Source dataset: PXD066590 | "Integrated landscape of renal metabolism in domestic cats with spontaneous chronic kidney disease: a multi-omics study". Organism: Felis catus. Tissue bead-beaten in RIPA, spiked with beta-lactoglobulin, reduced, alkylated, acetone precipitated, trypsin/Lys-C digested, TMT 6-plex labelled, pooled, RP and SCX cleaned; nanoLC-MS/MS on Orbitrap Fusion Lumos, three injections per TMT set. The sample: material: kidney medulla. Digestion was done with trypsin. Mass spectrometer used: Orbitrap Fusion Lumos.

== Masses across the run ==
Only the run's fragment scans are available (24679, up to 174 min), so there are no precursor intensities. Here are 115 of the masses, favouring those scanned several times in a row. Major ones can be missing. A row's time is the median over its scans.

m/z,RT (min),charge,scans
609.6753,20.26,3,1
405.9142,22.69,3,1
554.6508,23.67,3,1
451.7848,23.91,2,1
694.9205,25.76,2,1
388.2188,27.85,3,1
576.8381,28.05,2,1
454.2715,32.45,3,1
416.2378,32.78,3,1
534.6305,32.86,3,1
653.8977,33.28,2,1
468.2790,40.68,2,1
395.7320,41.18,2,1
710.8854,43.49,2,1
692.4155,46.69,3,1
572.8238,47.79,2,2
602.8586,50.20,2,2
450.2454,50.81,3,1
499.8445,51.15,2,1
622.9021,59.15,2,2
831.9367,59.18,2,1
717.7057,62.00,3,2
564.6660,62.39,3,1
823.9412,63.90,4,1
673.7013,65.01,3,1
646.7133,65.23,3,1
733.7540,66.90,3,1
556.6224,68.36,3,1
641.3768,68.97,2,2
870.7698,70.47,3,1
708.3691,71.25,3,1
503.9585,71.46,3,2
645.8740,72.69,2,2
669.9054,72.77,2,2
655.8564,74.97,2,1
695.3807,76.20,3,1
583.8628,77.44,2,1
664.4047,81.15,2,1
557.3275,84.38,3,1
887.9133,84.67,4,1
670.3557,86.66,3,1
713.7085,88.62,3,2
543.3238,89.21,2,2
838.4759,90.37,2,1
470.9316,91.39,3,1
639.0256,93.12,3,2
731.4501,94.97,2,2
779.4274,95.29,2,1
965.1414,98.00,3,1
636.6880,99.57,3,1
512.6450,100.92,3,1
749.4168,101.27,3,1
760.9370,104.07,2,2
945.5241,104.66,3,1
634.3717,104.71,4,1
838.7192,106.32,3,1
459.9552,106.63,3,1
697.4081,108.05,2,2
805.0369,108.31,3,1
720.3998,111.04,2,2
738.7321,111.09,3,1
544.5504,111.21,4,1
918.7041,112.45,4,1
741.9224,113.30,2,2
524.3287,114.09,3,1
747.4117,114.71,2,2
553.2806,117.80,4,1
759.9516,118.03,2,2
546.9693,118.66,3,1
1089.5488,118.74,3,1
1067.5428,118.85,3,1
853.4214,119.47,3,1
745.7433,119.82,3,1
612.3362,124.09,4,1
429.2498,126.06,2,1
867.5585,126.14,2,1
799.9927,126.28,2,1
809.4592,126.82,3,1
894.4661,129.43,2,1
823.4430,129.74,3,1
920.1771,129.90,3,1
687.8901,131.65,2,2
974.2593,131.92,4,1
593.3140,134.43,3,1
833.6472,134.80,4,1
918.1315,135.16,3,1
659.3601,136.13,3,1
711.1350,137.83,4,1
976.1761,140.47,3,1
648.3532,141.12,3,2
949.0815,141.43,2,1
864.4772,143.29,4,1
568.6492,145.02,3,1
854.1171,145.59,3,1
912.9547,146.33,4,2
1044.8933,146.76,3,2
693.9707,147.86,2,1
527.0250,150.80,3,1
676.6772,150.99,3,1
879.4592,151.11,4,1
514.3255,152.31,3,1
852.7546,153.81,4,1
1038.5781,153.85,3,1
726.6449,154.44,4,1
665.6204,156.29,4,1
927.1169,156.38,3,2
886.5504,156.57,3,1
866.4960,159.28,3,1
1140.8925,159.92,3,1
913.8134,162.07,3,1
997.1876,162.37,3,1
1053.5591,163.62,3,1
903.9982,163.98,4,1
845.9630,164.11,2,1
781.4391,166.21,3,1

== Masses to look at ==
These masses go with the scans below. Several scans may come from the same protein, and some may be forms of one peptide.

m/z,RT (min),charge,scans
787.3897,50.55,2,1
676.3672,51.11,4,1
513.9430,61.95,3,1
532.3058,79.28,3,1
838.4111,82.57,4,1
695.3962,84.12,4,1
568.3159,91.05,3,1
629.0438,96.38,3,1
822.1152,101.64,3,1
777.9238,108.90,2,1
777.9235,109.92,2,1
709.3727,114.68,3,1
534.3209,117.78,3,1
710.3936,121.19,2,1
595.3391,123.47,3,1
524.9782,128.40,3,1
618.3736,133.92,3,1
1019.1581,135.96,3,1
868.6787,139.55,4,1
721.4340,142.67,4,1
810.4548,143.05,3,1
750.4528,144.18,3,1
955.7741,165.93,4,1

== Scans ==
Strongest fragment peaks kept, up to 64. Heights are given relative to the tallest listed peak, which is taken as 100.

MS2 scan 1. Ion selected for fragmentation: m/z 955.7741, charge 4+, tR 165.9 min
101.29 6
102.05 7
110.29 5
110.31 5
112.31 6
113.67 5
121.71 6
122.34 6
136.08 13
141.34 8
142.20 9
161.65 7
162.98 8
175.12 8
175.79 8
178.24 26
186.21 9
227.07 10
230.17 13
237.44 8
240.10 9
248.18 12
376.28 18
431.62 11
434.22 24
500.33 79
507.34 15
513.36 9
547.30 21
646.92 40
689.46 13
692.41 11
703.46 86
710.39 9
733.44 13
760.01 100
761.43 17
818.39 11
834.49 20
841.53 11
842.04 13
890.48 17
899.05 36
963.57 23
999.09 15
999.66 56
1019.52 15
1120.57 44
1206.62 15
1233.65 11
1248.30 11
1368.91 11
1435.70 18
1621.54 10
Best hit: (tmt)-AILK(tmt)DPPVILYDEATSSLDSITEETILGAMR (confident, 99%)
Fragment matches: 175.12 (y(1) +R), 434.22 (y(4) +GAM), 547.30 (y(5) +L), 761.43 (y(7) +TI), 890.48 (y(8) +E), 1019.52 (y(9) +E), 1120.57 (y(10) +T), 1233.65 (y(11) +I), 1435.70 (y(13) +DS), 999.66 (b(5)), 500.33 (b(5)^2+), 646.92 (b(8)^2+ +PPV), 703.46 (b(9)^2+ +I), 760.01 (b(10)^2+ +L), 841.53 (b(11)^2+ +Y), 899.05 (b(12)^2+ +D), 963.57 (b(13)^2+ +E), 999.09 (b(14)^2+ +A), 102.05 (imm. E), 136.08 (imm. Y), 230.17 (cleaved tag), 842.04 (b(11)^2+ 13C)

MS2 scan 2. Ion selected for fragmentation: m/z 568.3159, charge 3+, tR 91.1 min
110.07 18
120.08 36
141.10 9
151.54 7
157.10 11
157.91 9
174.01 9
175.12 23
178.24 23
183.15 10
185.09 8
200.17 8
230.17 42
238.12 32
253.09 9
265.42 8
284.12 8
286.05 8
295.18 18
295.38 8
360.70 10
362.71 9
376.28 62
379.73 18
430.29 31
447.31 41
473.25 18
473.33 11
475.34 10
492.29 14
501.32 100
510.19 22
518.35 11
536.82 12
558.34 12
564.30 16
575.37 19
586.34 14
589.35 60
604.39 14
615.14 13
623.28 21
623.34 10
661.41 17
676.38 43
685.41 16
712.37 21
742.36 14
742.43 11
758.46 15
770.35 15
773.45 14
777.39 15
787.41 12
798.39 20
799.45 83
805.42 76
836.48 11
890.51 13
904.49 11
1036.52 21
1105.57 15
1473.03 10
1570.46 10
Best hit: (tmt)-SLAPSGGVESPAVFR (confident, 99%)
Fragment matches: 175.12 (y(1) +R), 492.29 (y(4) +AVF), 589.35 (y(5) +P), 295.18 (y(5)^2+), 676.38 (y(6) +S), 805.42 (y(7) +E), 904.49 (y(8) +V), 1105.57 (y(11) +SGG), 430.29 (b(2) +(tmt)-SL), 501.32 (b(3) +A), 685.41 (b(5) +PS), 742.43 (b(6) +G), 799.45 (b(7) +G), 787.41 (y(7)-18), 473.33 (a(3)), 157.10 (int GV), 185.09 (int PS), 120.08 (imm. F), 230.17 (cleaved tag)

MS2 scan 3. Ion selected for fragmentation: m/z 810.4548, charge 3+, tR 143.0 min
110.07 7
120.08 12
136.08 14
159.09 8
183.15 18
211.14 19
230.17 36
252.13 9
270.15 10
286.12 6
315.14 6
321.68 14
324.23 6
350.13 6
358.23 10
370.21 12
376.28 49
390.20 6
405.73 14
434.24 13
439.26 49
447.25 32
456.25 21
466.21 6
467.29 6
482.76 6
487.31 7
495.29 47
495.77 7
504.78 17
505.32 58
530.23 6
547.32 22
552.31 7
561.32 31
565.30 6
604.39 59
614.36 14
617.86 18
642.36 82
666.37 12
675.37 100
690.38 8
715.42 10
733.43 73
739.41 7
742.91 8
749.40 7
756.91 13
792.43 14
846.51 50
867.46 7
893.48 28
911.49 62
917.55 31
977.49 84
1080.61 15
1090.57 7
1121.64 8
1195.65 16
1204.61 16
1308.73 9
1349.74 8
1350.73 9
Best hit: (tmt)-QHFPATPLLDYALEVEK(tmt) (confident, 99%)
Fragment matches: 376.28 (y(1) +K(tmt)), 505.32 (y(2) +E), 604.39 (y(3) +V), 733.43 (y(4) +E), 846.51 (y(5) +L), 917.55 (y(6) +A), 1080.61 (y(7) +Y), 1195.65 (y(8) +D), 1308.73 (y(9) +L), 358.23 (b(1) +(tmt)-Q), 495.29 (b(2) +H), 642.36 (b(3) +F), 321.68 (b(3)^2+), 739.41 (b(4) +P), 370.21 (b(4)^2+), 405.73 (b(5)^2+ +A), 911.49 (b(6) +T), 456.25 (b(6)^2+), 504.78 (b(7)^2+ +P), 1121.64 (b(8) +L), 561.32 (b(8)^2+), 617.86 (b(9)^2+ +L), 1349.74 (b(10) +D), 675.37 (b(10)^2+), 756.91 (b(11)^2+ +Y), 792.43 (b(12)^2+ +A), 487.31 (y(2)-18), 715.42 (y(4)-18), 893.48 (b(6)-18), 447.25 (b(6)-18^2+), 495.77 (b(7)-18^2+), 552.31 (b(8)-18^2+), 666.37 (b(10)-18^2+), 467.29 (a(2)), 614.36 (a(3)), 183.15 (int PL-28), 211.14 (int PL), 252.13 (int PAT-18), 270.15 (int PAT), 324.23 (int PLL), 350.13 (int DYA), 439.26 (int PLLD), 110.07 (imm. H), 120.08 (imm. F), 136.08 (imm. Y), 230.17 (cleaved tag), 1350.73 (b(10) 13C)

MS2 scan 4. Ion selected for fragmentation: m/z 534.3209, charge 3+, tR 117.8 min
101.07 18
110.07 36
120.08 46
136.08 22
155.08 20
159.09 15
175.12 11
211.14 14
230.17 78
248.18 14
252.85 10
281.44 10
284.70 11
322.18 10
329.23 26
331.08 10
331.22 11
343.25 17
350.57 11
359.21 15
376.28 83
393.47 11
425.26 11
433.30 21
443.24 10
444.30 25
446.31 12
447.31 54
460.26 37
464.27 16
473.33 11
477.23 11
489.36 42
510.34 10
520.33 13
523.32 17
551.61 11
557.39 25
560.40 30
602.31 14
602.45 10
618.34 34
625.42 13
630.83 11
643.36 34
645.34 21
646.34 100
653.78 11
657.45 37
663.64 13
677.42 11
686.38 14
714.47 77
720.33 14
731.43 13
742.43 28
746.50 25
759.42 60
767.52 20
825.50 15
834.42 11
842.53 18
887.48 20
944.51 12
Best hit: (tmt)-ETWLQGPLK(tmt)A (confident, 99%)
Fragment matches: 447.31 (y(2) +K(tmt)A), 560.40 (y(3) +L), 657.45 (y(4) +P), 329.23 (y(4)^2+), 714.47 (y(5) +G), 842.53 (y(6) +Q), 359.21 (b(1) +(tmt)-E), 460.26 (b(2) +T), 646.34 (b(3) +W), 759.42 (b(4) +L), 887.48 (b(5) +Q), 944.51 (b(6) +G), 825.50 (y(6)-17), 331.22 (a(1)), 618.34 (a(3)), 731.43 (a(4)), 625.42 (int GPLK(tmt)), 101.07 (imm. Q), 159.09 (imm. W), 230.17 (cleaved tag)

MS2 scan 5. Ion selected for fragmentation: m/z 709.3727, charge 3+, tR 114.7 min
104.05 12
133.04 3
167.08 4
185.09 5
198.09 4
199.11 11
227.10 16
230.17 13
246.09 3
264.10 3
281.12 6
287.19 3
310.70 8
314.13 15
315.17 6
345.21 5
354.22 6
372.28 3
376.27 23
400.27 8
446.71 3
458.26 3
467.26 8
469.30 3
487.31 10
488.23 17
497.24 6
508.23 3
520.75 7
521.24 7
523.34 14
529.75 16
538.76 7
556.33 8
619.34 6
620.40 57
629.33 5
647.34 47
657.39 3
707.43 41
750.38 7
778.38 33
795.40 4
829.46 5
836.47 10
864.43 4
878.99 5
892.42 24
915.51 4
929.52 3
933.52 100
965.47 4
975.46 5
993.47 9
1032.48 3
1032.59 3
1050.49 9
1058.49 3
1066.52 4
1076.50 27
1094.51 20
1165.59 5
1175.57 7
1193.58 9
Best hit: (tmt)-GISC(cam)MNTTVPESPFK(tmt) (confident, 99%)
Fragment matches: 376.27 (y(1) +K(tmt)), 523.34 (y(2) +F), 620.40 (y(3) +P), 310.70 (y(3)^2+), 707.43 (y(4) +S), 354.22 (y(4)^2+), 836.47 (y(5) +E), 933.52 (y(6) +P), 467.26 (y(6)^2+), 1032.59 (y(7) +V), 287.19 (b(1) +(tmt)-G), 400.27 (b(2) +I), 487.31 (b(3) +S), 647.34 (b(4) +C(cam)), 778.38 (b(5) +M), 892.42 (b(6) +N), 993.47 (b(7) +T), 1094.51 (b(8) +T), 1193.58 (b(9) +V), 345.21 (y(4)-18^2+), 915.51 (y(6)-18), 458.26 (y(6)-18^2+), 469.30 (b(3)-18), 629.33 (b(4)-18), 975.46 (b(7)-18), 1076.50 (b(8)-18), 1175.57 (b(9)-18), 372.28 (a(2)), 619.34 (a(4)), 750.38 (a(5)), 864.43 (a(6)), 965.47 (a(7)), 1066.52 (a(8)), 1165.59 (a(9)), 167.08 (int SP-18), 185.09 (int SP), 199.11 (int PE-28), 227.10 (int PE), 246.09 (int MN), 314.13 (int PES), 104.05 (imm. M), 133.04 (imm. C(cam)), 230.17 (cleaved tag)

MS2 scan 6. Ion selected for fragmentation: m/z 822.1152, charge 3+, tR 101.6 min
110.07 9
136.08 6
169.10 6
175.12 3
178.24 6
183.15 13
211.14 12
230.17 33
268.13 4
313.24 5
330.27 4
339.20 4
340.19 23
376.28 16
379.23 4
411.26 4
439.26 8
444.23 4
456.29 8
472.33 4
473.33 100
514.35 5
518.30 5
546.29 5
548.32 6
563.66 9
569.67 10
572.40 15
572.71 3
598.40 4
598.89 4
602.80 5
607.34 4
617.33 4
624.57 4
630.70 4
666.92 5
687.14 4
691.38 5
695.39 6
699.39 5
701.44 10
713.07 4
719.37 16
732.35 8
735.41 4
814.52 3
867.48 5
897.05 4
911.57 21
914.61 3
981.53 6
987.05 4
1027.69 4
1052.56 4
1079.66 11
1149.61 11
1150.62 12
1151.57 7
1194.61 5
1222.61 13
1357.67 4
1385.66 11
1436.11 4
Best hit: SNC(cam)K(tmt)PSTFAYPAPLEVPK(tmt) (confident, 99%)
Fragment matches: 376.28 (y(1) +K(tmt)), 473.33 (y(2) +P), 572.40 (y(3) +V), 701.44 (y(4) +E), 814.52 (y(5) +L), 911.57 (y(6) +P), 456.29 (y(6)^2+), 1079.66 (y(8) +PA), 719.37 (b(4)), 1151.57 (b(8)), 1222.61 (b(9) +A), 1385.66 (b(10) +Y), 602.80 (b(9)-18^2+), 691.38 (a(4)), 1194.61 (a(9)), 1357.67 (a(10)), 169.10 (int PA), 183.15 (int PL-28), 211.14 (int PL), 340.19 (int PLE), 379.23 (int PAPL), 439.26 (int PLEV), 518.30 (int C(cam)K(tmt)), 607.34 (int PAPLEV), 136.08 (imm. Y), 230.17 (cleaved tag)

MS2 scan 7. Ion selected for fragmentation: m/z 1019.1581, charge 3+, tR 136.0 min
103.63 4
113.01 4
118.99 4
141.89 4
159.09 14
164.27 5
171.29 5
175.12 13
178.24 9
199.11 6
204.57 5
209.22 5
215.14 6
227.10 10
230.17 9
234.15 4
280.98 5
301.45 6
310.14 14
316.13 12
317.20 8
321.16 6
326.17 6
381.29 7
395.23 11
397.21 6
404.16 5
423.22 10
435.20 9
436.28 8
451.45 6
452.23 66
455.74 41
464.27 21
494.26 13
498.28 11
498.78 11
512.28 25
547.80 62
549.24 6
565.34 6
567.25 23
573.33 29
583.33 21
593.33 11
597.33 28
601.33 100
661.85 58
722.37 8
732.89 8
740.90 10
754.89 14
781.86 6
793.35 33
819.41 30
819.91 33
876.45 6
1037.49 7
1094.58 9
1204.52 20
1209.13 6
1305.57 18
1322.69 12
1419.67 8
Best hit: (tmt)-SFHPPDIAVEWEITGQPEPEN(deam)NYR (confident, 99%)
Fragment matches: 175.12 (y(1) +R), 452.23 (y(3) +NY), 567.25 (y(4) +N(deam)), 793.35 (y(6) +PE), 1204.52 (y(10)), 1305.57 (y(11) +T), 317.20 (b(1) +(tmt)-S), 464.27 (b(2) +F), 601.33 (b(3) +H), 455.74 (b(6)^2+ +PPD), 512.28 (b(7)^2+ +I), 1094.58 (b(8) +A), 547.80 (b(8)^2+), 597.33 (b(9)^2+ +V), 1322.69 (b(10) +E), 661.85 (b(10)^2+), 754.89 (b(11)^2+ +W), 819.41 (b(12)^2+ +E), 321.16 (y(2)-17), 435.20 (y(3)-17), 549.24 (y(4)-18), 436.28 (a(2)), 573.33 (a(3)), 199.11 (int PE-28), 215.14 (int IT), 227.10 (int PE), 310.14 (int PPD), 316.13 (int EW), 326.17 (int PDI), 397.21 (int PDIA), 423.22 (int PPDI), 494.26 (int PPDIA), 593.33 (int PPDIAV), 159.09 (imm. W), 230.17 (cleaved tag), 819.91 (b(12)^2+ 13C)

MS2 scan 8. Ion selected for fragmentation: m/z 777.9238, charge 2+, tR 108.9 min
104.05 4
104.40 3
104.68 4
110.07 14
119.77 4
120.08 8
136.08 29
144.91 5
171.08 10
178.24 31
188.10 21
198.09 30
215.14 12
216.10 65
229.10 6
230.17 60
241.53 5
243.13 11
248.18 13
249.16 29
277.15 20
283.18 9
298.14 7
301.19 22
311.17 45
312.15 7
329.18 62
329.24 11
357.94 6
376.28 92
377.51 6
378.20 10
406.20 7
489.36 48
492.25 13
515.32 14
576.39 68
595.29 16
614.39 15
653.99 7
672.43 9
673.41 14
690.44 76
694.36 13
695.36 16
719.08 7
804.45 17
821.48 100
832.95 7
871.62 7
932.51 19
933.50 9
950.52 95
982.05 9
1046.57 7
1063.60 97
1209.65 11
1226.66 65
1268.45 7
Best hit: NTLYLEMNSLK(tmt) (confident, 99%)
Fragment matches: 376.28 (y(1) +K(tmt)), 489.36 (y(2) +L), 576.39 (y(3) +S), 690.44 (y(4) +N), 821.48 (y(5) +M), 950.52 (y(6) +E), 1063.60 (y(7) +L), 1226.66 (y(8) +Y), 216.10 (b(2) +NT), 329.18 (b(3) +L), 492.25 (b(4) +Y), 672.43 (y(4)-18), 673.41 (y(4)-17), 804.45 (y(5)-17), 932.51 (y(6)-18), 933.50 (y(6)-17), 1046.57 (y(7)-17), 1209.65 (y(8)-17), 198.09 (b(2)-18), 311.17 (b(3)-18), 312.15 (b(3)-17), 188.10 (a(2)), 301.19 (a(3)), 215.14 (int TL), 243.13 (int LE), 249.16 (int LY-28), 277.15 (int LY), 378.20 (int TLY), 406.20 (int YLE), 104.05 (imm. M), 136.08 (imm. Y), 230.17 (cleaved tag)

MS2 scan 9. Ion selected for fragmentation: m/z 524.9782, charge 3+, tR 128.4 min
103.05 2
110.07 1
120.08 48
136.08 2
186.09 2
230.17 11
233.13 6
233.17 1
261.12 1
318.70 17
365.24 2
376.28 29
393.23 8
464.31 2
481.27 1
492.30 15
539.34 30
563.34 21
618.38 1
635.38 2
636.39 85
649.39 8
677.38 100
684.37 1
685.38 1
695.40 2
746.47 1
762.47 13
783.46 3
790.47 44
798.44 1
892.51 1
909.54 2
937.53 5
Best hit: (tmt)-YVANLFPYK(tmt) (confident, 99%)
Fragment matches: 376.28 (y(1) +K(tmt)), 539.34 (y(2) +Y), 636.39 (y(3) +P), 318.70 (y(3)^2+), 783.46 (y(4) +F), 393.23 (b(1) +(tmt)-Y), 492.30 (b(2) +V), 563.34 (b(3) +A), 677.38 (b(4) +N), 790.47 (b(5) +L), 937.53 (b(6) +F), 618.38 (y(3)-18), 365.24 (a(1)), 464.31 (a(2)), 649.39 (a(4)), 762.47 (a(5)), 909.54 (a(6)), 186.09 (int AN), 233.13 (int PY-28), 261.12 (int PY), 120.08 (imm. F), 136.08 (imm. Y), 230.17 (cleaved tag)

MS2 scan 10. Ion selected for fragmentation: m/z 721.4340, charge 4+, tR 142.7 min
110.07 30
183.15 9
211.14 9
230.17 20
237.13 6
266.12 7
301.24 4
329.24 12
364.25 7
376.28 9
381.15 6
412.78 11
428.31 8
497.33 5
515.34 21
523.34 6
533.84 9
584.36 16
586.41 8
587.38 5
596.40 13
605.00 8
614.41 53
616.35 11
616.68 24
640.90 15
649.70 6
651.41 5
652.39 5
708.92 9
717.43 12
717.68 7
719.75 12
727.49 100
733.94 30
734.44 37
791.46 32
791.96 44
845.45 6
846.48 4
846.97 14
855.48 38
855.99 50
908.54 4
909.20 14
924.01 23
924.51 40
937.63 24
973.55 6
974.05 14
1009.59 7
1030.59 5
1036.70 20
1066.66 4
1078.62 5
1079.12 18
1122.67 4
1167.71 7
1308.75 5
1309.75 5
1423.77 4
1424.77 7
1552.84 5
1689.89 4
Best hit: (tmt)-VVSVLPIVHQDWLTGK(tmt)EFK(tmt) (confident, 99%)
Fragment matches: 376.28 (y(1) +K(tmt)), 523.34 (y(2) +F), 652.39 (y(3) +E), 1066.66 (y(5) +GK(tmt)), 533.84 (y(5)^2+), 1167.71 (y(6) +T), 584.36 (y(6)^2+), 640.90 (y(7)^2+ +L), 733.94 (y(8)^2+ +W), 791.46 (y(9)^2+ +D), 855.48 (y(10)^2+ +Q), 924.01 (y(11)^2+ +H), 616.35 (y(11)^3+), 973.55 (y(12)^2+ +V), 1078.62 (y(14)^2+ +PI), 329.24 (b(1) +(tmt)-V), 428.31 (b(2) +V), 515.34 (b(3) +S), 614.41 (b(4) +V), 727.49 (b(5) +L), 937.63 (b(7) +PI), 1036.70 (b(8) +V), 587.38 (b(9)^2+ +H), 651.41 (b(10)^2+ +Q), 708.92 (b(11)^2+ +D), 846.48 (y(10)-18^2+), 846.97 (y(10)-17^2+), 497.33 (b(3)-18), 596.40 (b(4)-18), 301.24 (a(1)), 586.41 (a(4)), 183.15 (int LP-28), 211.14 (int LP), 237.13 (int VH), 266.12 (int HQ), 381.15 (int HQD), 110.07 (imm. H), 230.17 (cleaved tag), 616.68 (y(11)^3+ 13C), 734.44 (y(8)^2+ 13C), 791.96 (y(9)^2+ 13C), 855.99 (y(10)^2+ 13C), 924.51 (y(11)^2+ 13C), 974.05 (y(12)^2+ 13C)

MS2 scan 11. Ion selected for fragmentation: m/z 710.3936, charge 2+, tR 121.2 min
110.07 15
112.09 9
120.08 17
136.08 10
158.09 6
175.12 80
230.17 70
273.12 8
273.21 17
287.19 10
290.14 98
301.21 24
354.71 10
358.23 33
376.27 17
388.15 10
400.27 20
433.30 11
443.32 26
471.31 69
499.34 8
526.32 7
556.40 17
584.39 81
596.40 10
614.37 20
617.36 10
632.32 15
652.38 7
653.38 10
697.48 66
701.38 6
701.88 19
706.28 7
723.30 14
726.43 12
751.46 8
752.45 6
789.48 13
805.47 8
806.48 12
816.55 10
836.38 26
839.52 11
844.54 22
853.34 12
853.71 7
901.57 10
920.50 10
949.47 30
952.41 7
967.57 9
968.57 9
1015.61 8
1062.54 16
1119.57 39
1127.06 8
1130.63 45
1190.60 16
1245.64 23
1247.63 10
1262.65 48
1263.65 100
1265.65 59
Best hit: (tmt)-AGLILFGNDDR (confident, 99%)
Fragment matches: 175.12 (y(1) +R), 290.14 (y(2) +D), 723.30 (y(6)), 836.38 (y(7) +L), 949.47 (y(8) +I), 1062.54 (y(9) +L), 1119.57 (y(10) +G), 301.21 (b(1) +(tmt)-A), 358.23 (b(2) +G), 471.31 (b(3) +L), 584.39 (b(4) +I), 697.48 (b(5) +L), 844.54 (b(6) +F), 901.57 (b(7) +G), 1015.61 (b(8) +N), 1130.63 (b(9) +D), 158.09 (y(1)-17), 273.12 (y(2)-17), 388.15 (y(3)-17), 706.28 (y(6)-17), 273.21 (a(1)), 443.32 (a(3)), 556.40 (a(4)), 816.55 (a(6)), 701.38 (parent-18^2+), 701.88 (parent-17^2+), 112.09 (imm. R-17), 120.08 (imm. F), 230.17 (cleaved tag)

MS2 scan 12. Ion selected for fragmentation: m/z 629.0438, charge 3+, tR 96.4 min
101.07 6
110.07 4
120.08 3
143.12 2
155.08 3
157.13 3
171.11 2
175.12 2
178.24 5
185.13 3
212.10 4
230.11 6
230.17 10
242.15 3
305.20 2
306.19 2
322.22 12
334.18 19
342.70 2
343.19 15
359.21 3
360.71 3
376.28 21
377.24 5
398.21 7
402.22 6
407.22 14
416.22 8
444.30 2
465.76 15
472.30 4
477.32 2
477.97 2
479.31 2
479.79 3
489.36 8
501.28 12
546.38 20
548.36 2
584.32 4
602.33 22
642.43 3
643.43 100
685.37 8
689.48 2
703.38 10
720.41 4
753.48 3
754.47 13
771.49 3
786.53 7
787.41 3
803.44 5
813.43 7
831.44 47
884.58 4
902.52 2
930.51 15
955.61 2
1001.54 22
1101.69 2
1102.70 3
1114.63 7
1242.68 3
Best hit: (tmt)-GDVTTQVALQPGLK(tmt) (confident, 99%)
Fragment matches: 376.28 (y(1) +K(tmt)), 489.36 (y(2) +L), 546.38 (y(3) +G), 643.43 (y(4) +P), 322.22 (y(4)^2+), 771.49 (y(5) +Q), 884.58 (y(6) +L), 955.61 (y(7) +A), 402.22 (b(2) +(tmt)-GD), 501.28 (b(3) +V), 602.33 (b(4) +T), 703.38 (b(5) +T), 831.44 (b(6) +Q), 930.51 (b(7) +V), 1001.54 (b(8) +A), 1114.63 (b(9) +L), 1242.68 (b(10) +Q), 754.47 (y(5)-17), 584.32 (b(4)-18), 685.37 (b(5)-18), 813.43 (b(6)-18), 803.44 (a(6)), 902.52 (a(7)), 143.12 (int VA-28), 155.08 (int PG), 157.13 (int AL-28), 171.11 (int VA), 185.13 (int AL), 212.10 (int TQ-18), 230.11 (int TQ), 242.15 (int LQ), 101.07 (imm. Q), 230.17 (cleaved tag)

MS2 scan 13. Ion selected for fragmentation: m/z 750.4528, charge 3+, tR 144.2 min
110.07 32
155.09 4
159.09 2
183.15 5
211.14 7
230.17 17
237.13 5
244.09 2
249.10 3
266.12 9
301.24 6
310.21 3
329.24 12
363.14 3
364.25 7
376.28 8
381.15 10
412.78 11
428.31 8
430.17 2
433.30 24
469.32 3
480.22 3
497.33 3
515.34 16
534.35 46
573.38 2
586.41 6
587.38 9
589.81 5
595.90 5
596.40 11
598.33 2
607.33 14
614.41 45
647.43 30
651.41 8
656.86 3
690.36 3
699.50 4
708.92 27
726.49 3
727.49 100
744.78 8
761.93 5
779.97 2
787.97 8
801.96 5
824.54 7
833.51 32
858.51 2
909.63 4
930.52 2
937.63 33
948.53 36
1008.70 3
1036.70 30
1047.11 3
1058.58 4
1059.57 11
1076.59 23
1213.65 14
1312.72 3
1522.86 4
Compared with scan 10, this peptide measures about 633.37 Da lighter. Recurring here: scan 10's b(4), b(5), b(7), b(8), b(9)^2+, b(10)^2+, b(11)^2+ and y(1). Moved by the same mass, divided by the ion's charge: scan 10's y(5) to 433.30 (y(2) here), y(6) to 534.35 (y(3) here), y(11)^2+ to 607.33 (y(8)^2+ here), y(12)^2+ to 656.86 (y(9)^2+ here), y(14)^2+ to 761.93 (y(11)^2+ here).
Best hit: (tmt)-VVSVLPIVHQDWLTGK(tmt) (confident, 99%)
Fragment matches: 376.28 (y(1) +K(tmt)), 433.30 (y(2) +G), 534.35 (y(3) +T), 647.43 (y(4) +L), 833.51 (y(5) +W), 948.53 (y(6) +D), 1076.59 (y(7) +Q), 1213.65 (y(8) +H), 607.33 (y(8)^2+), 1312.72 (y(9) +V), 656.86 (y(9)^2+), 1522.86 (y(11) +PI), 761.93 (y(11)^2+), 329.24 (b(1) +(tmt)-V), 428.31 (b(2) +V), 515.34 (b(3) +S), 614.41 (b(4) +V), 727.49 (b(5) +L), 824.54 (b(6) +P), 937.63 (b(7) +I), 1036.70 (b(8) +V), 587.38 (b(9)^2+ +H), 651.41 (b(10)^2+ +Q), 708.92 (b(11)^2+ +D), 801.96 (b(12)^2+ +W), 858.51 (b(13)^2+ +L), 930.52 (y(6)-18), 1058.58 (y(7)-18), 1059.57 (y(7)-17), 598.33 (y(8)-18^2+), 497.33 (b(3)-18), 596.40 (b(4)-18), 301.24 (a(1)), 586.41 (a(4)), 699.50 (a(5)), 909.63 (a(7)), 1008.70 (a(8)), 744.78 (parent-17^3+), 183.15 (int LP-28), 211.14 (int LP), 237.13 (int VH), 244.09 (int QD), 266.12 (int HQ), 310.21 (int VLP), 381.15 (int HQD), 430.17 (int QDW), 480.22 (int VHQD), 690.36 (int PIVHQD), 110.07 (imm. H), 159.09 (imm. W), 230.17 (cleaved tag)

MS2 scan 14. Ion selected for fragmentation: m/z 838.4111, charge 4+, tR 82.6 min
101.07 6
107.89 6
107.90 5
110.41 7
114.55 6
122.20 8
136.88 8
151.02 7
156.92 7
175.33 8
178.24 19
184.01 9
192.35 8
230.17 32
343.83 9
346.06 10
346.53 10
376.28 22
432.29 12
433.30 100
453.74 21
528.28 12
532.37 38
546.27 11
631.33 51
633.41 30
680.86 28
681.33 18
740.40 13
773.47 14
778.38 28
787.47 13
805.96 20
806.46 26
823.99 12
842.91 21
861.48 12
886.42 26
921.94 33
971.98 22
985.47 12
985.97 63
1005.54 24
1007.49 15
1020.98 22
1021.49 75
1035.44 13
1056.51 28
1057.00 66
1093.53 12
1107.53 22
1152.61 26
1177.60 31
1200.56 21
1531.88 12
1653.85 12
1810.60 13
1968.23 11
Best hit: (tmt)-TWQDC(cam)DYK(tmt)ESAQAATGEC(cam)SATVGK(tmt) (confident, 99%)
Fragment matches: 376.28 (y(1) +K(tmt)), 433.30 (y(2) +G), 532.37 (y(3) +V), 633.41 (y(4) +T), 1035.44 (b(6)), 778.38 (b(8)^2+ +YK(tmt)), 842.91 (b(9)^2+ +E), 886.42 (b(10)^2+ +S), 921.94 (b(11)^2+ +A), 985.97 (b(12)^2+ +Q), 1021.49 (b(13)^2+ +A), 1057.00 (b(14)^2+ +A), 1107.53 (b(15)^2+ +T), 1200.56 (b(17)^2+ +GE), 773.47 (y(6)-18), 101.07 (imm. Q), 230.17 (cleaved tag)

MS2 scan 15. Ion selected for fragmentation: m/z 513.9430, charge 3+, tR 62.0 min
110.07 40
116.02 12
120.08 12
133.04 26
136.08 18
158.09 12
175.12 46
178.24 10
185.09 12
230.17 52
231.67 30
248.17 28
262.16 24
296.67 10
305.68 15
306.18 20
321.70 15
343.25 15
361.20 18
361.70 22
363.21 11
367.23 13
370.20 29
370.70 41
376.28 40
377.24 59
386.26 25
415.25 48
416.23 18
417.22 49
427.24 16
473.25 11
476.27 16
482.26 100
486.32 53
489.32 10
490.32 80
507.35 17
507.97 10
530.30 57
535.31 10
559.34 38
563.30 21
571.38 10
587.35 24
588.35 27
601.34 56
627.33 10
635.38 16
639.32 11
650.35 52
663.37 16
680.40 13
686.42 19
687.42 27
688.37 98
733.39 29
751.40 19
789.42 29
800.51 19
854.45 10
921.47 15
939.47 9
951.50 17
Best hit: (tmt)-FIC(cam)TTSAIQNR (confident, 99%)
Fragment matches: 175.12 (y(1) +R), 417.22 (y(3) +QN), 530.30 (y(4) +I), 601.34 (y(5) +A), 688.37 (y(6) +S), 789.42 (y(7) +T), 377.24 (b(1) +(tmt)-F), 490.32 (b(2) +I), 650.35 (b(3) +C(cam)), 751.40 (b(4) +T), 939.47 (b(6) +TS), 158.09 (y(1)-17), 733.39 (b(4)-18), 921.47 (b(6)-18), 120.08 (imm. F), 133.04 (imm. C(cam)), 230.17 (cleaved tag)

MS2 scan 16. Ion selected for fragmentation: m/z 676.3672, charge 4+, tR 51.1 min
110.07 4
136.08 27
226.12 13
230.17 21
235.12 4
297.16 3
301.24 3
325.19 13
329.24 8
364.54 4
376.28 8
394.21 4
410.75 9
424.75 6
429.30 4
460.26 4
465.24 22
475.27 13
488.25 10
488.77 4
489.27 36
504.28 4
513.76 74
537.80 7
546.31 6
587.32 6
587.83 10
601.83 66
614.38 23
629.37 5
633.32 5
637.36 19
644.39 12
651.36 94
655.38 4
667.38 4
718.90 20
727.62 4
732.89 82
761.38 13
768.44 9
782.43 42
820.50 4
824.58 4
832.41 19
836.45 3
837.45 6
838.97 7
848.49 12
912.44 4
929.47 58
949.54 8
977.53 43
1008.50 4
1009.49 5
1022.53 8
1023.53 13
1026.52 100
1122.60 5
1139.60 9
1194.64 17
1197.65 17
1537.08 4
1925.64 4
Best hit: AK(tmt)GQPHEPQVYVLPPAQEELSR (confident, 99%)
Fragment matches: 504.28 (y(4)), 633.32 (y(5) +E), 761.38 (y(6) +Q), 832.41 (y(7) +A), 929.47 (y(8) +P), 465.24 (y(8)^2+), 1026.52 (y(9) +P), 513.76 (y(9)^2+), 1139.60 (y(10) +L), 429.30 (b(2) +AK(tmt)), 614.38 (b(4) +GQ), 848.49 (b(6) +PH), 424.75 (b(6)^2+), 977.53 (b(7) +E), 489.27 (b(7)^2+), 537.80 (b(8)^2+ +P), 601.83 (b(9)^2+ +Q), 651.36 (b(10)^2+ +V), 732.89 (b(11)^2+ +Y), 782.43 (b(12)^2+ +V), 838.97 (b(13)^2+ +L), 912.44 (y(8)-17), 1008.50 (y(9)-18), 1009.49 (y(9)-17), 820.50 (a(6)), 949.54 (a(7)), 226.12 (int QP), 235.12 (int PH), 297.16 (int PAQ), 325.19 (int PQV), 394.21 (int PPAQ), 488.25 (int PQVY), 587.32 (int PQVYV), 110.07 (imm. H), 136.08 (imm. Y), 230.17 (cleaved tag)

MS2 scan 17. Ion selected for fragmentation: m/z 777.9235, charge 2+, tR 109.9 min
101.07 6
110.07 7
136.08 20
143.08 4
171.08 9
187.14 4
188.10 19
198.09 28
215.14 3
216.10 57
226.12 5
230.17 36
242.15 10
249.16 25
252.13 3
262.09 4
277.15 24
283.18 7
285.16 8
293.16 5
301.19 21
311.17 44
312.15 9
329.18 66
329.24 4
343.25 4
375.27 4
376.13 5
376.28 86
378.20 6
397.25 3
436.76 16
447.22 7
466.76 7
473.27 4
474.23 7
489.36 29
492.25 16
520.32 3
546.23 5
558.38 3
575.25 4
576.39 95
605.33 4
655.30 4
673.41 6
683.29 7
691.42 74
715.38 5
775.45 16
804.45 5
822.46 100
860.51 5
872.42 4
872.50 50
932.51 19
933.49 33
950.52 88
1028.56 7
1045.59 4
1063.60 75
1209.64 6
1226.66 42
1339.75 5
Best hit: NTLYLQMDSLK(tmt) (confident, 99%)
Fragment matches: 376.28 (y(1) +K(tmt)), 489.36 (y(2) +L), 576.39 (y(3) +S), 691.42 (y(4) +D), 822.46 (y(5) +M), 950.52 (y(6) +Q), 1063.60 (y(7) +L), 1226.66 (y(8) +Y), 1339.75 (y(9) +L), 216.10 (b(2) +NT), 329.18 (b(3) +L), 492.25 (b(4) +Y), 605.33 (b(5) +L), 558.38 (y(3)-18), 673.41 (y(4)-18), 804.45 (y(5)-18), 932.51 (y(6)-18), 933.49 (y(6)-17), 466.76 (y(6)-18^2+), 1045.59 (y(7)-18), 1209.64 (y(8)-17), 198.09 (b(2)-18), 311.17 (b(3)-18), 312.15 (b(3)-17), 474.23 (b(4)-18), 715.38 (b(6)-18), 188.10 (a(2)), 301.19 (a(3)), 187.14 (int TL-28), 215.14 (int TL), 242.15 (int LQ), 249.16 (int LY-28), 277.15 (int LY), 378.20 (int TLY), 101.07 (imm. Q), 136.08 (imm. Y), 230.17 (cleaved tag)

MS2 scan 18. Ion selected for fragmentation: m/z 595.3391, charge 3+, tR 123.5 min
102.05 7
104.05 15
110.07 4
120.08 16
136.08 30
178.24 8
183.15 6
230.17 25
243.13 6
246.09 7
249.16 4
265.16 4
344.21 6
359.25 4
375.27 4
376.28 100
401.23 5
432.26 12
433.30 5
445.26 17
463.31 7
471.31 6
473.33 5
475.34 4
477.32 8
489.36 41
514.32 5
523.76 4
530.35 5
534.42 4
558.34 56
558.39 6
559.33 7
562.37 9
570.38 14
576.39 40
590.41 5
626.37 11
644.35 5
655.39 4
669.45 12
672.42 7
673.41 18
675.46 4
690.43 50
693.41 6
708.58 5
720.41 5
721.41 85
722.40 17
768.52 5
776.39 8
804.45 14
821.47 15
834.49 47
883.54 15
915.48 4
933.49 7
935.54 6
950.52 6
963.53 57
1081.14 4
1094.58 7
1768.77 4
Against scan 8, the neutral mass is about 229.16 Da heavier. Shared peaks include scan 8's y(1), y(2), y(3), y(4), y(5) and y(6). Shifted by that mass: that scan's b(2) to 445.26, b(3) to 558.34, b(4) to 721.41.
Best hit: (tmt)-NTLYLEMNSLK(tmt) (confident, 99%)
Fragment matches: 376.28 (y(1) +K(tmt)), 489.36 (y(2) +L), 576.39 (y(3) +S), 690.43 (y(4) +N), 821.47 (y(5) +M), 950.52 (y(6) +E), 344.21 (b(1) +(tmt)-N), 445.26 (b(2) +T), 558.34 (b(3) +L), 721.41 (b(4) +Y), 834.49 (b(5) +L), 963.53 (b(6) +E), 1094.58 (b(7) +M), 359.25 (y(1)-17), 672.42 (y(4)-18), 673.41 (y(4)-17), 804.45 (y(5)-17), 933.49 (y(6)-17), 530.35 (a(3)), 693.41 (a(4)), 935.54 (a(6)), 243.13 (int LE), 246.09 (int MN), 102.05 (imm. E), 104.05 (imm. M), 136.08 (imm. Y), 230.17 (cleaved tag)

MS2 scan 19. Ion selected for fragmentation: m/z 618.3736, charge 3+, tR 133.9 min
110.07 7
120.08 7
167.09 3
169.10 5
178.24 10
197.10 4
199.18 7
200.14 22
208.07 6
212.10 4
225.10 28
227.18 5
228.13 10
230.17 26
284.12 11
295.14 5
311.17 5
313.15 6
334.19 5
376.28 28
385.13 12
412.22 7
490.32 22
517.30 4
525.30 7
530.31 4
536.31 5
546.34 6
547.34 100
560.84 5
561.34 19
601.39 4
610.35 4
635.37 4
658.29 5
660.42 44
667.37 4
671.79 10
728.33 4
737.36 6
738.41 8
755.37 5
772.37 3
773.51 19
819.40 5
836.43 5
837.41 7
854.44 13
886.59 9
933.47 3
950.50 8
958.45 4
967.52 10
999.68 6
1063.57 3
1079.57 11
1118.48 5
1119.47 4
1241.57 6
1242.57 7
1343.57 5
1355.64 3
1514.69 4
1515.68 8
Best hit: NLTNPNTVIILIGNK(tmt) (confident, 99%)
Fragment matches: 376.28 (y(1) +K(tmt)), 490.32 (y(2) +N), 547.34 (y(3) +G), 660.42 (y(4) +I), 773.51 (y(5) +L), 886.59 (y(6) +I), 999.68 (y(7) +I), 228.13 (b(2) +NL), 755.37 (b(7)), 854.44 (b(8) +V), 967.52 (b(9) +I), 530.31 (y(3)-17), 311.17 (b(3)-18), 737.36 (b(7)-18), 836.43 (b(8)-18), 837.41 (b(8)-17), 950.50 (b(9)-17), 1063.57 (b(10)-17), 200.14 (a(2)), 199.18 (int II-28), 212.10 (int NP), 227.18 (int II), 295.14 (int TNP-18), 313.15 (int TNP), 412.22 (int PNTV), 525.30 (int PNTVI), 230.17 (cleaved tag)

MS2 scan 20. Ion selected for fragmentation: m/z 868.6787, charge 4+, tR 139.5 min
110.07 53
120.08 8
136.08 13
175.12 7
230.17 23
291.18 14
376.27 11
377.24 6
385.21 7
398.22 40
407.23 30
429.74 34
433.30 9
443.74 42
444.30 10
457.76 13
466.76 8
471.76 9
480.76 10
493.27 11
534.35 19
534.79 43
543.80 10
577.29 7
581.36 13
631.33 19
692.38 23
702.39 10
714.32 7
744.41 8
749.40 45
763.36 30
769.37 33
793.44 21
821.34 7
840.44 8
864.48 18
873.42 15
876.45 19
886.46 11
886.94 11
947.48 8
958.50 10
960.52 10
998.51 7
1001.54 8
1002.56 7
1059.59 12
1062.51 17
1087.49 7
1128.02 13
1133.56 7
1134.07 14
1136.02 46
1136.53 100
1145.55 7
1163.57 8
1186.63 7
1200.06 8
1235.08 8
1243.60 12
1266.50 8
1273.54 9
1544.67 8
Best hit: not identified

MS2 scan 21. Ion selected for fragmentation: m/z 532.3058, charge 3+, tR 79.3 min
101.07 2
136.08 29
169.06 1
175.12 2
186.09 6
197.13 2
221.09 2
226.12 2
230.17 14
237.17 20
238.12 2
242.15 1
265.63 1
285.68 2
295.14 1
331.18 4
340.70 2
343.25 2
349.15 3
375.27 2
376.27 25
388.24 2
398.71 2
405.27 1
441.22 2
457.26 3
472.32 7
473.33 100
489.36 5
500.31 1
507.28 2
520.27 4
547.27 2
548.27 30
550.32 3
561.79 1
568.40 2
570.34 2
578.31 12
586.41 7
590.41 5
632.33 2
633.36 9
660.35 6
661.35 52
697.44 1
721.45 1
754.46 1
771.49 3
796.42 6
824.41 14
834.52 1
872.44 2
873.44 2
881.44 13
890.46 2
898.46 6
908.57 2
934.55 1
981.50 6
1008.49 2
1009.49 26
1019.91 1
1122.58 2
Best hit: (tmt)-ASC(cam)LYGQLPK(tmt) (confident, 99%)
Fragment matches: 376.27 (y(1) +K(tmt)), 473.33 (y(2) +P), 237.17 (y(2)^2+), 586.41 (y(3) +L), 771.49 (y(5) +GQ), 934.55 (y(6) +Y), 388.24 (b(2) +(tmt)-AS), 548.27 (b(3) +C(cam)), 661.35 (b(4) +L), 824.41 (b(5) +Y), 881.44 (b(6) +G), 1009.49 (b(7) +Q), 1122.58 (b(8) +L), 568.40 (y(3)-18), 697.44 (y(4)-17), 754.46 (y(5)-17), 520.27 (a(3)), 633.36 (a(4)), 796.42 (a(5)), 981.50 (a(7)), 186.09 (int GQ), 221.09 (int YG), 242.15 (int QL), 349.15 (int YGQ), 101.07 (imm. Q), 136.08 (imm. Y), 230.17 (cleaved tag)

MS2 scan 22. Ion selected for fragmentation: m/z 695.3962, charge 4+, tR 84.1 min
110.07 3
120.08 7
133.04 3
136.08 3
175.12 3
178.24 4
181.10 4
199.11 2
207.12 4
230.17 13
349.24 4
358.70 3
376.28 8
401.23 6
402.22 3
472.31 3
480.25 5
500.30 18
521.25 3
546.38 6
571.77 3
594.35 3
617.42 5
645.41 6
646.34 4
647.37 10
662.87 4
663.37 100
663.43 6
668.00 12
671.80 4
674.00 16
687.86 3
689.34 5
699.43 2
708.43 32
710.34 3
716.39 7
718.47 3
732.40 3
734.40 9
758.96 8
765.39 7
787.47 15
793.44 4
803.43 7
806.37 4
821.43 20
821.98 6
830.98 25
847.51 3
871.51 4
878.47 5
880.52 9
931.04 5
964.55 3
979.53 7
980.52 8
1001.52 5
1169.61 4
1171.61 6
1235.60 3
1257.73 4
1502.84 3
Best hit: (tmt)-GNVFSSPTVSGTPNK(tmt)ETAGLK(tmt) (confident, 99%)
Fragment matches: 376.28 (y(1) +K(tmt)), 546.38 (y(3) +GL), 617.42 (y(4) +A), 718.47 (y(5) +T), 847.51 (y(6) +E), 708.43 (y(9)^2+ +PNK(tmt)), 758.96 (y(10)^2+ +T), 787.47 (y(11)^2+ +G), 830.98 (y(12)^2+ +S), 880.52 (y(13)^2+ +V), 931.04 (y(14)^2+ +T), 401.23 (b(2) +(tmt)-GN), 500.30 (b(3) +V), 647.37 (b(4) +F), 734.40 (b(5) +S), 821.43 (b(6) +S), 699.43 (y(9)-18^2+), 821.98 (y(12)-18^2+), 871.51 (y(13)-18^2+), 716.39 (b(5)-18), 803.43 (b(6)-18), 1001.52 (b(8)-18), 472.31 (a(3)), 793.44 (a(6)), 181.10 (int PT-18), 199.11 (int PT), 120.08 (imm. F), 230.17 (cleaved tag)

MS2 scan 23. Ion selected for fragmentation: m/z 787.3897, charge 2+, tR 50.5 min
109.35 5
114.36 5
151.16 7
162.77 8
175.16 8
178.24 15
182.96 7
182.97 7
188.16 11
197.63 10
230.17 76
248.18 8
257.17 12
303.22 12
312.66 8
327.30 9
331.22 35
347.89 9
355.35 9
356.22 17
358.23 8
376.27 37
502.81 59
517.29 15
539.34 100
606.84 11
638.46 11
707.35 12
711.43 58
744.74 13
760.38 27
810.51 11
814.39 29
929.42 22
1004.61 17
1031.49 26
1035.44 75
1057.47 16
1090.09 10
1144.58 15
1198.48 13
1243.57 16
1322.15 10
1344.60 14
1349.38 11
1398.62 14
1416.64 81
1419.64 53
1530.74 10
Best hit: (tmt)-TWQDC(cam)DYK(tmt) (confident, 99%)
Fragment matches: 376.27 (y(1) +K(tmt)), 539.34 (y(2) +Y), 814.39 (y(4) +C(cam)D), 929.42 (y(5) +D), 1057.47 (y(6) +Q), 1243.57 (y(7) +W), 331.22 (b(1) +(tmt)-T), 517.29 (b(2) +W), 760.38 (b(4) +QD), 1035.44 (b(6) +C(cam)D), 303.22 (a(1)), 230.17 (cleaved tag)

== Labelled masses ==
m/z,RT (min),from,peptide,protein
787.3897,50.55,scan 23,(tmt)-TWQDC(cam)DYK(tmt),KNG1
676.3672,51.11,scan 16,AK(tmt)GQPHEPQVYVLPPAQEELSR,a variant or close relative of Ig-like domain-containing protein (A0ABI7Y1J8)
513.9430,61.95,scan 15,(tmt)-FIC(cam)TTSAIQNR,ACLY
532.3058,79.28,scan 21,(tmt)-ASC(cam)LYGQLPK(tmt),GSTP1
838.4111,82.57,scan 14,(tmt)-TWQDC(cam)DYK(tmt)ESAQAATGEC(cam)SATVGK(tmt),KNG1
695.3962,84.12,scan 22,(tmt)-GNVFSSPTVSGTPNK(tmt)ETAGLK(tmt),CALD1
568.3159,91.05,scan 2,(tmt)-SLAPSGGVESPAVFR,KANK2
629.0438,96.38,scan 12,(tmt)-GDVTTQVALQPGLK(tmt),SOD2
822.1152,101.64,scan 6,SNC(cam)K(tmt)PSTFAYPAPLEVPK(tmt),PSMD1
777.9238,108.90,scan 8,NTLYLEMNSLK(tmt),Ig-like domain-containing protein (A0ABI7Y1J8) (or a close relative)
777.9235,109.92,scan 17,NTLYLQMDSLK(tmt),Ig-like domain-containing protein (A0ABI7Y1J8) (or a close relative)
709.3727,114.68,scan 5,(tmt)-GISC(cam)MNTTVPESPFK(tmt),PPA1
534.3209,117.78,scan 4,(tmt)-ETWLQGPLK(tmt)A,GSTP1
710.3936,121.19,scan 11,(tmt)-AGLILFGNDDR,ALDH1L1
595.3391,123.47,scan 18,(tmt)-NTLYLEMNSLK(tmt),Ig-like domain-containing protein (A0ABI7Y1J8) (or a close relative)
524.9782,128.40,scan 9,(tmt)-YVANLFPYK(tmt),PPA1
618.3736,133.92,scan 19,NLTNPNTVIILIGNK(tmt),Ras-related protein Rab-14 (A0ABI7X389)
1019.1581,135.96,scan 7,(tmt)-SFHPPDIAVEWEITGQPEPEN(deam)NYR,a variant or close relative of Ig-like domain-containing protein (A0ABI7Y1J8)
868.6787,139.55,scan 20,unassigned,-
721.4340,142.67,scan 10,(tmt)-VVSVLPIVHQDWLTGK(tmt)EFK(tmt),a variant or close relative of Ig-like domain-containing protein (A0ABI7Y1J8)
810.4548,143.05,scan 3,(tmt)-QHFPATPLLDYALEVEK(tmt),ACLY
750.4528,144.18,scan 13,(tmt)-VVSVLPIVHQDWLTGK(tmt),a variant or close relative of Ig-like domain-containing protein (A0ABI7Y1J8)
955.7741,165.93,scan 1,(tmt)-AILK(tmt)DPPVILYDEATSSLDSITEETILGAMR,ABCB7

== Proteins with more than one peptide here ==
- Scans 3 and 15: 2 peptides of ATP-citrate synthase (ACLY, A0ABI8A244). These scans cover residues 32-42 and 1010-1026 of its 1115 residues.
- Scans 4 and 21: 2 peptides of glutathione transferase (GSTP1, A0ABI7Z468). These scans cover residues 265-283 of its 438 residues.
- Scans 5 and 9: 2 peptides of inorganic diphosphatase (PPA1, A0ABI7YW96). These scans cover residues 80-88 and 239-253 of its 289 residues.
- Scans 7, 8, 10, 13, 16, 17 and 18: 6 peptides of Ig-like domain-containing protein (A0ABI7Y1J8) or of its close relatives.
- Scans 14 and 23: 2 peptides of Cystatin kininogen-type domain-containing protein (KNG1, A0ABI7ZEX4). These scans cover residues 90-113 of its 644 residues.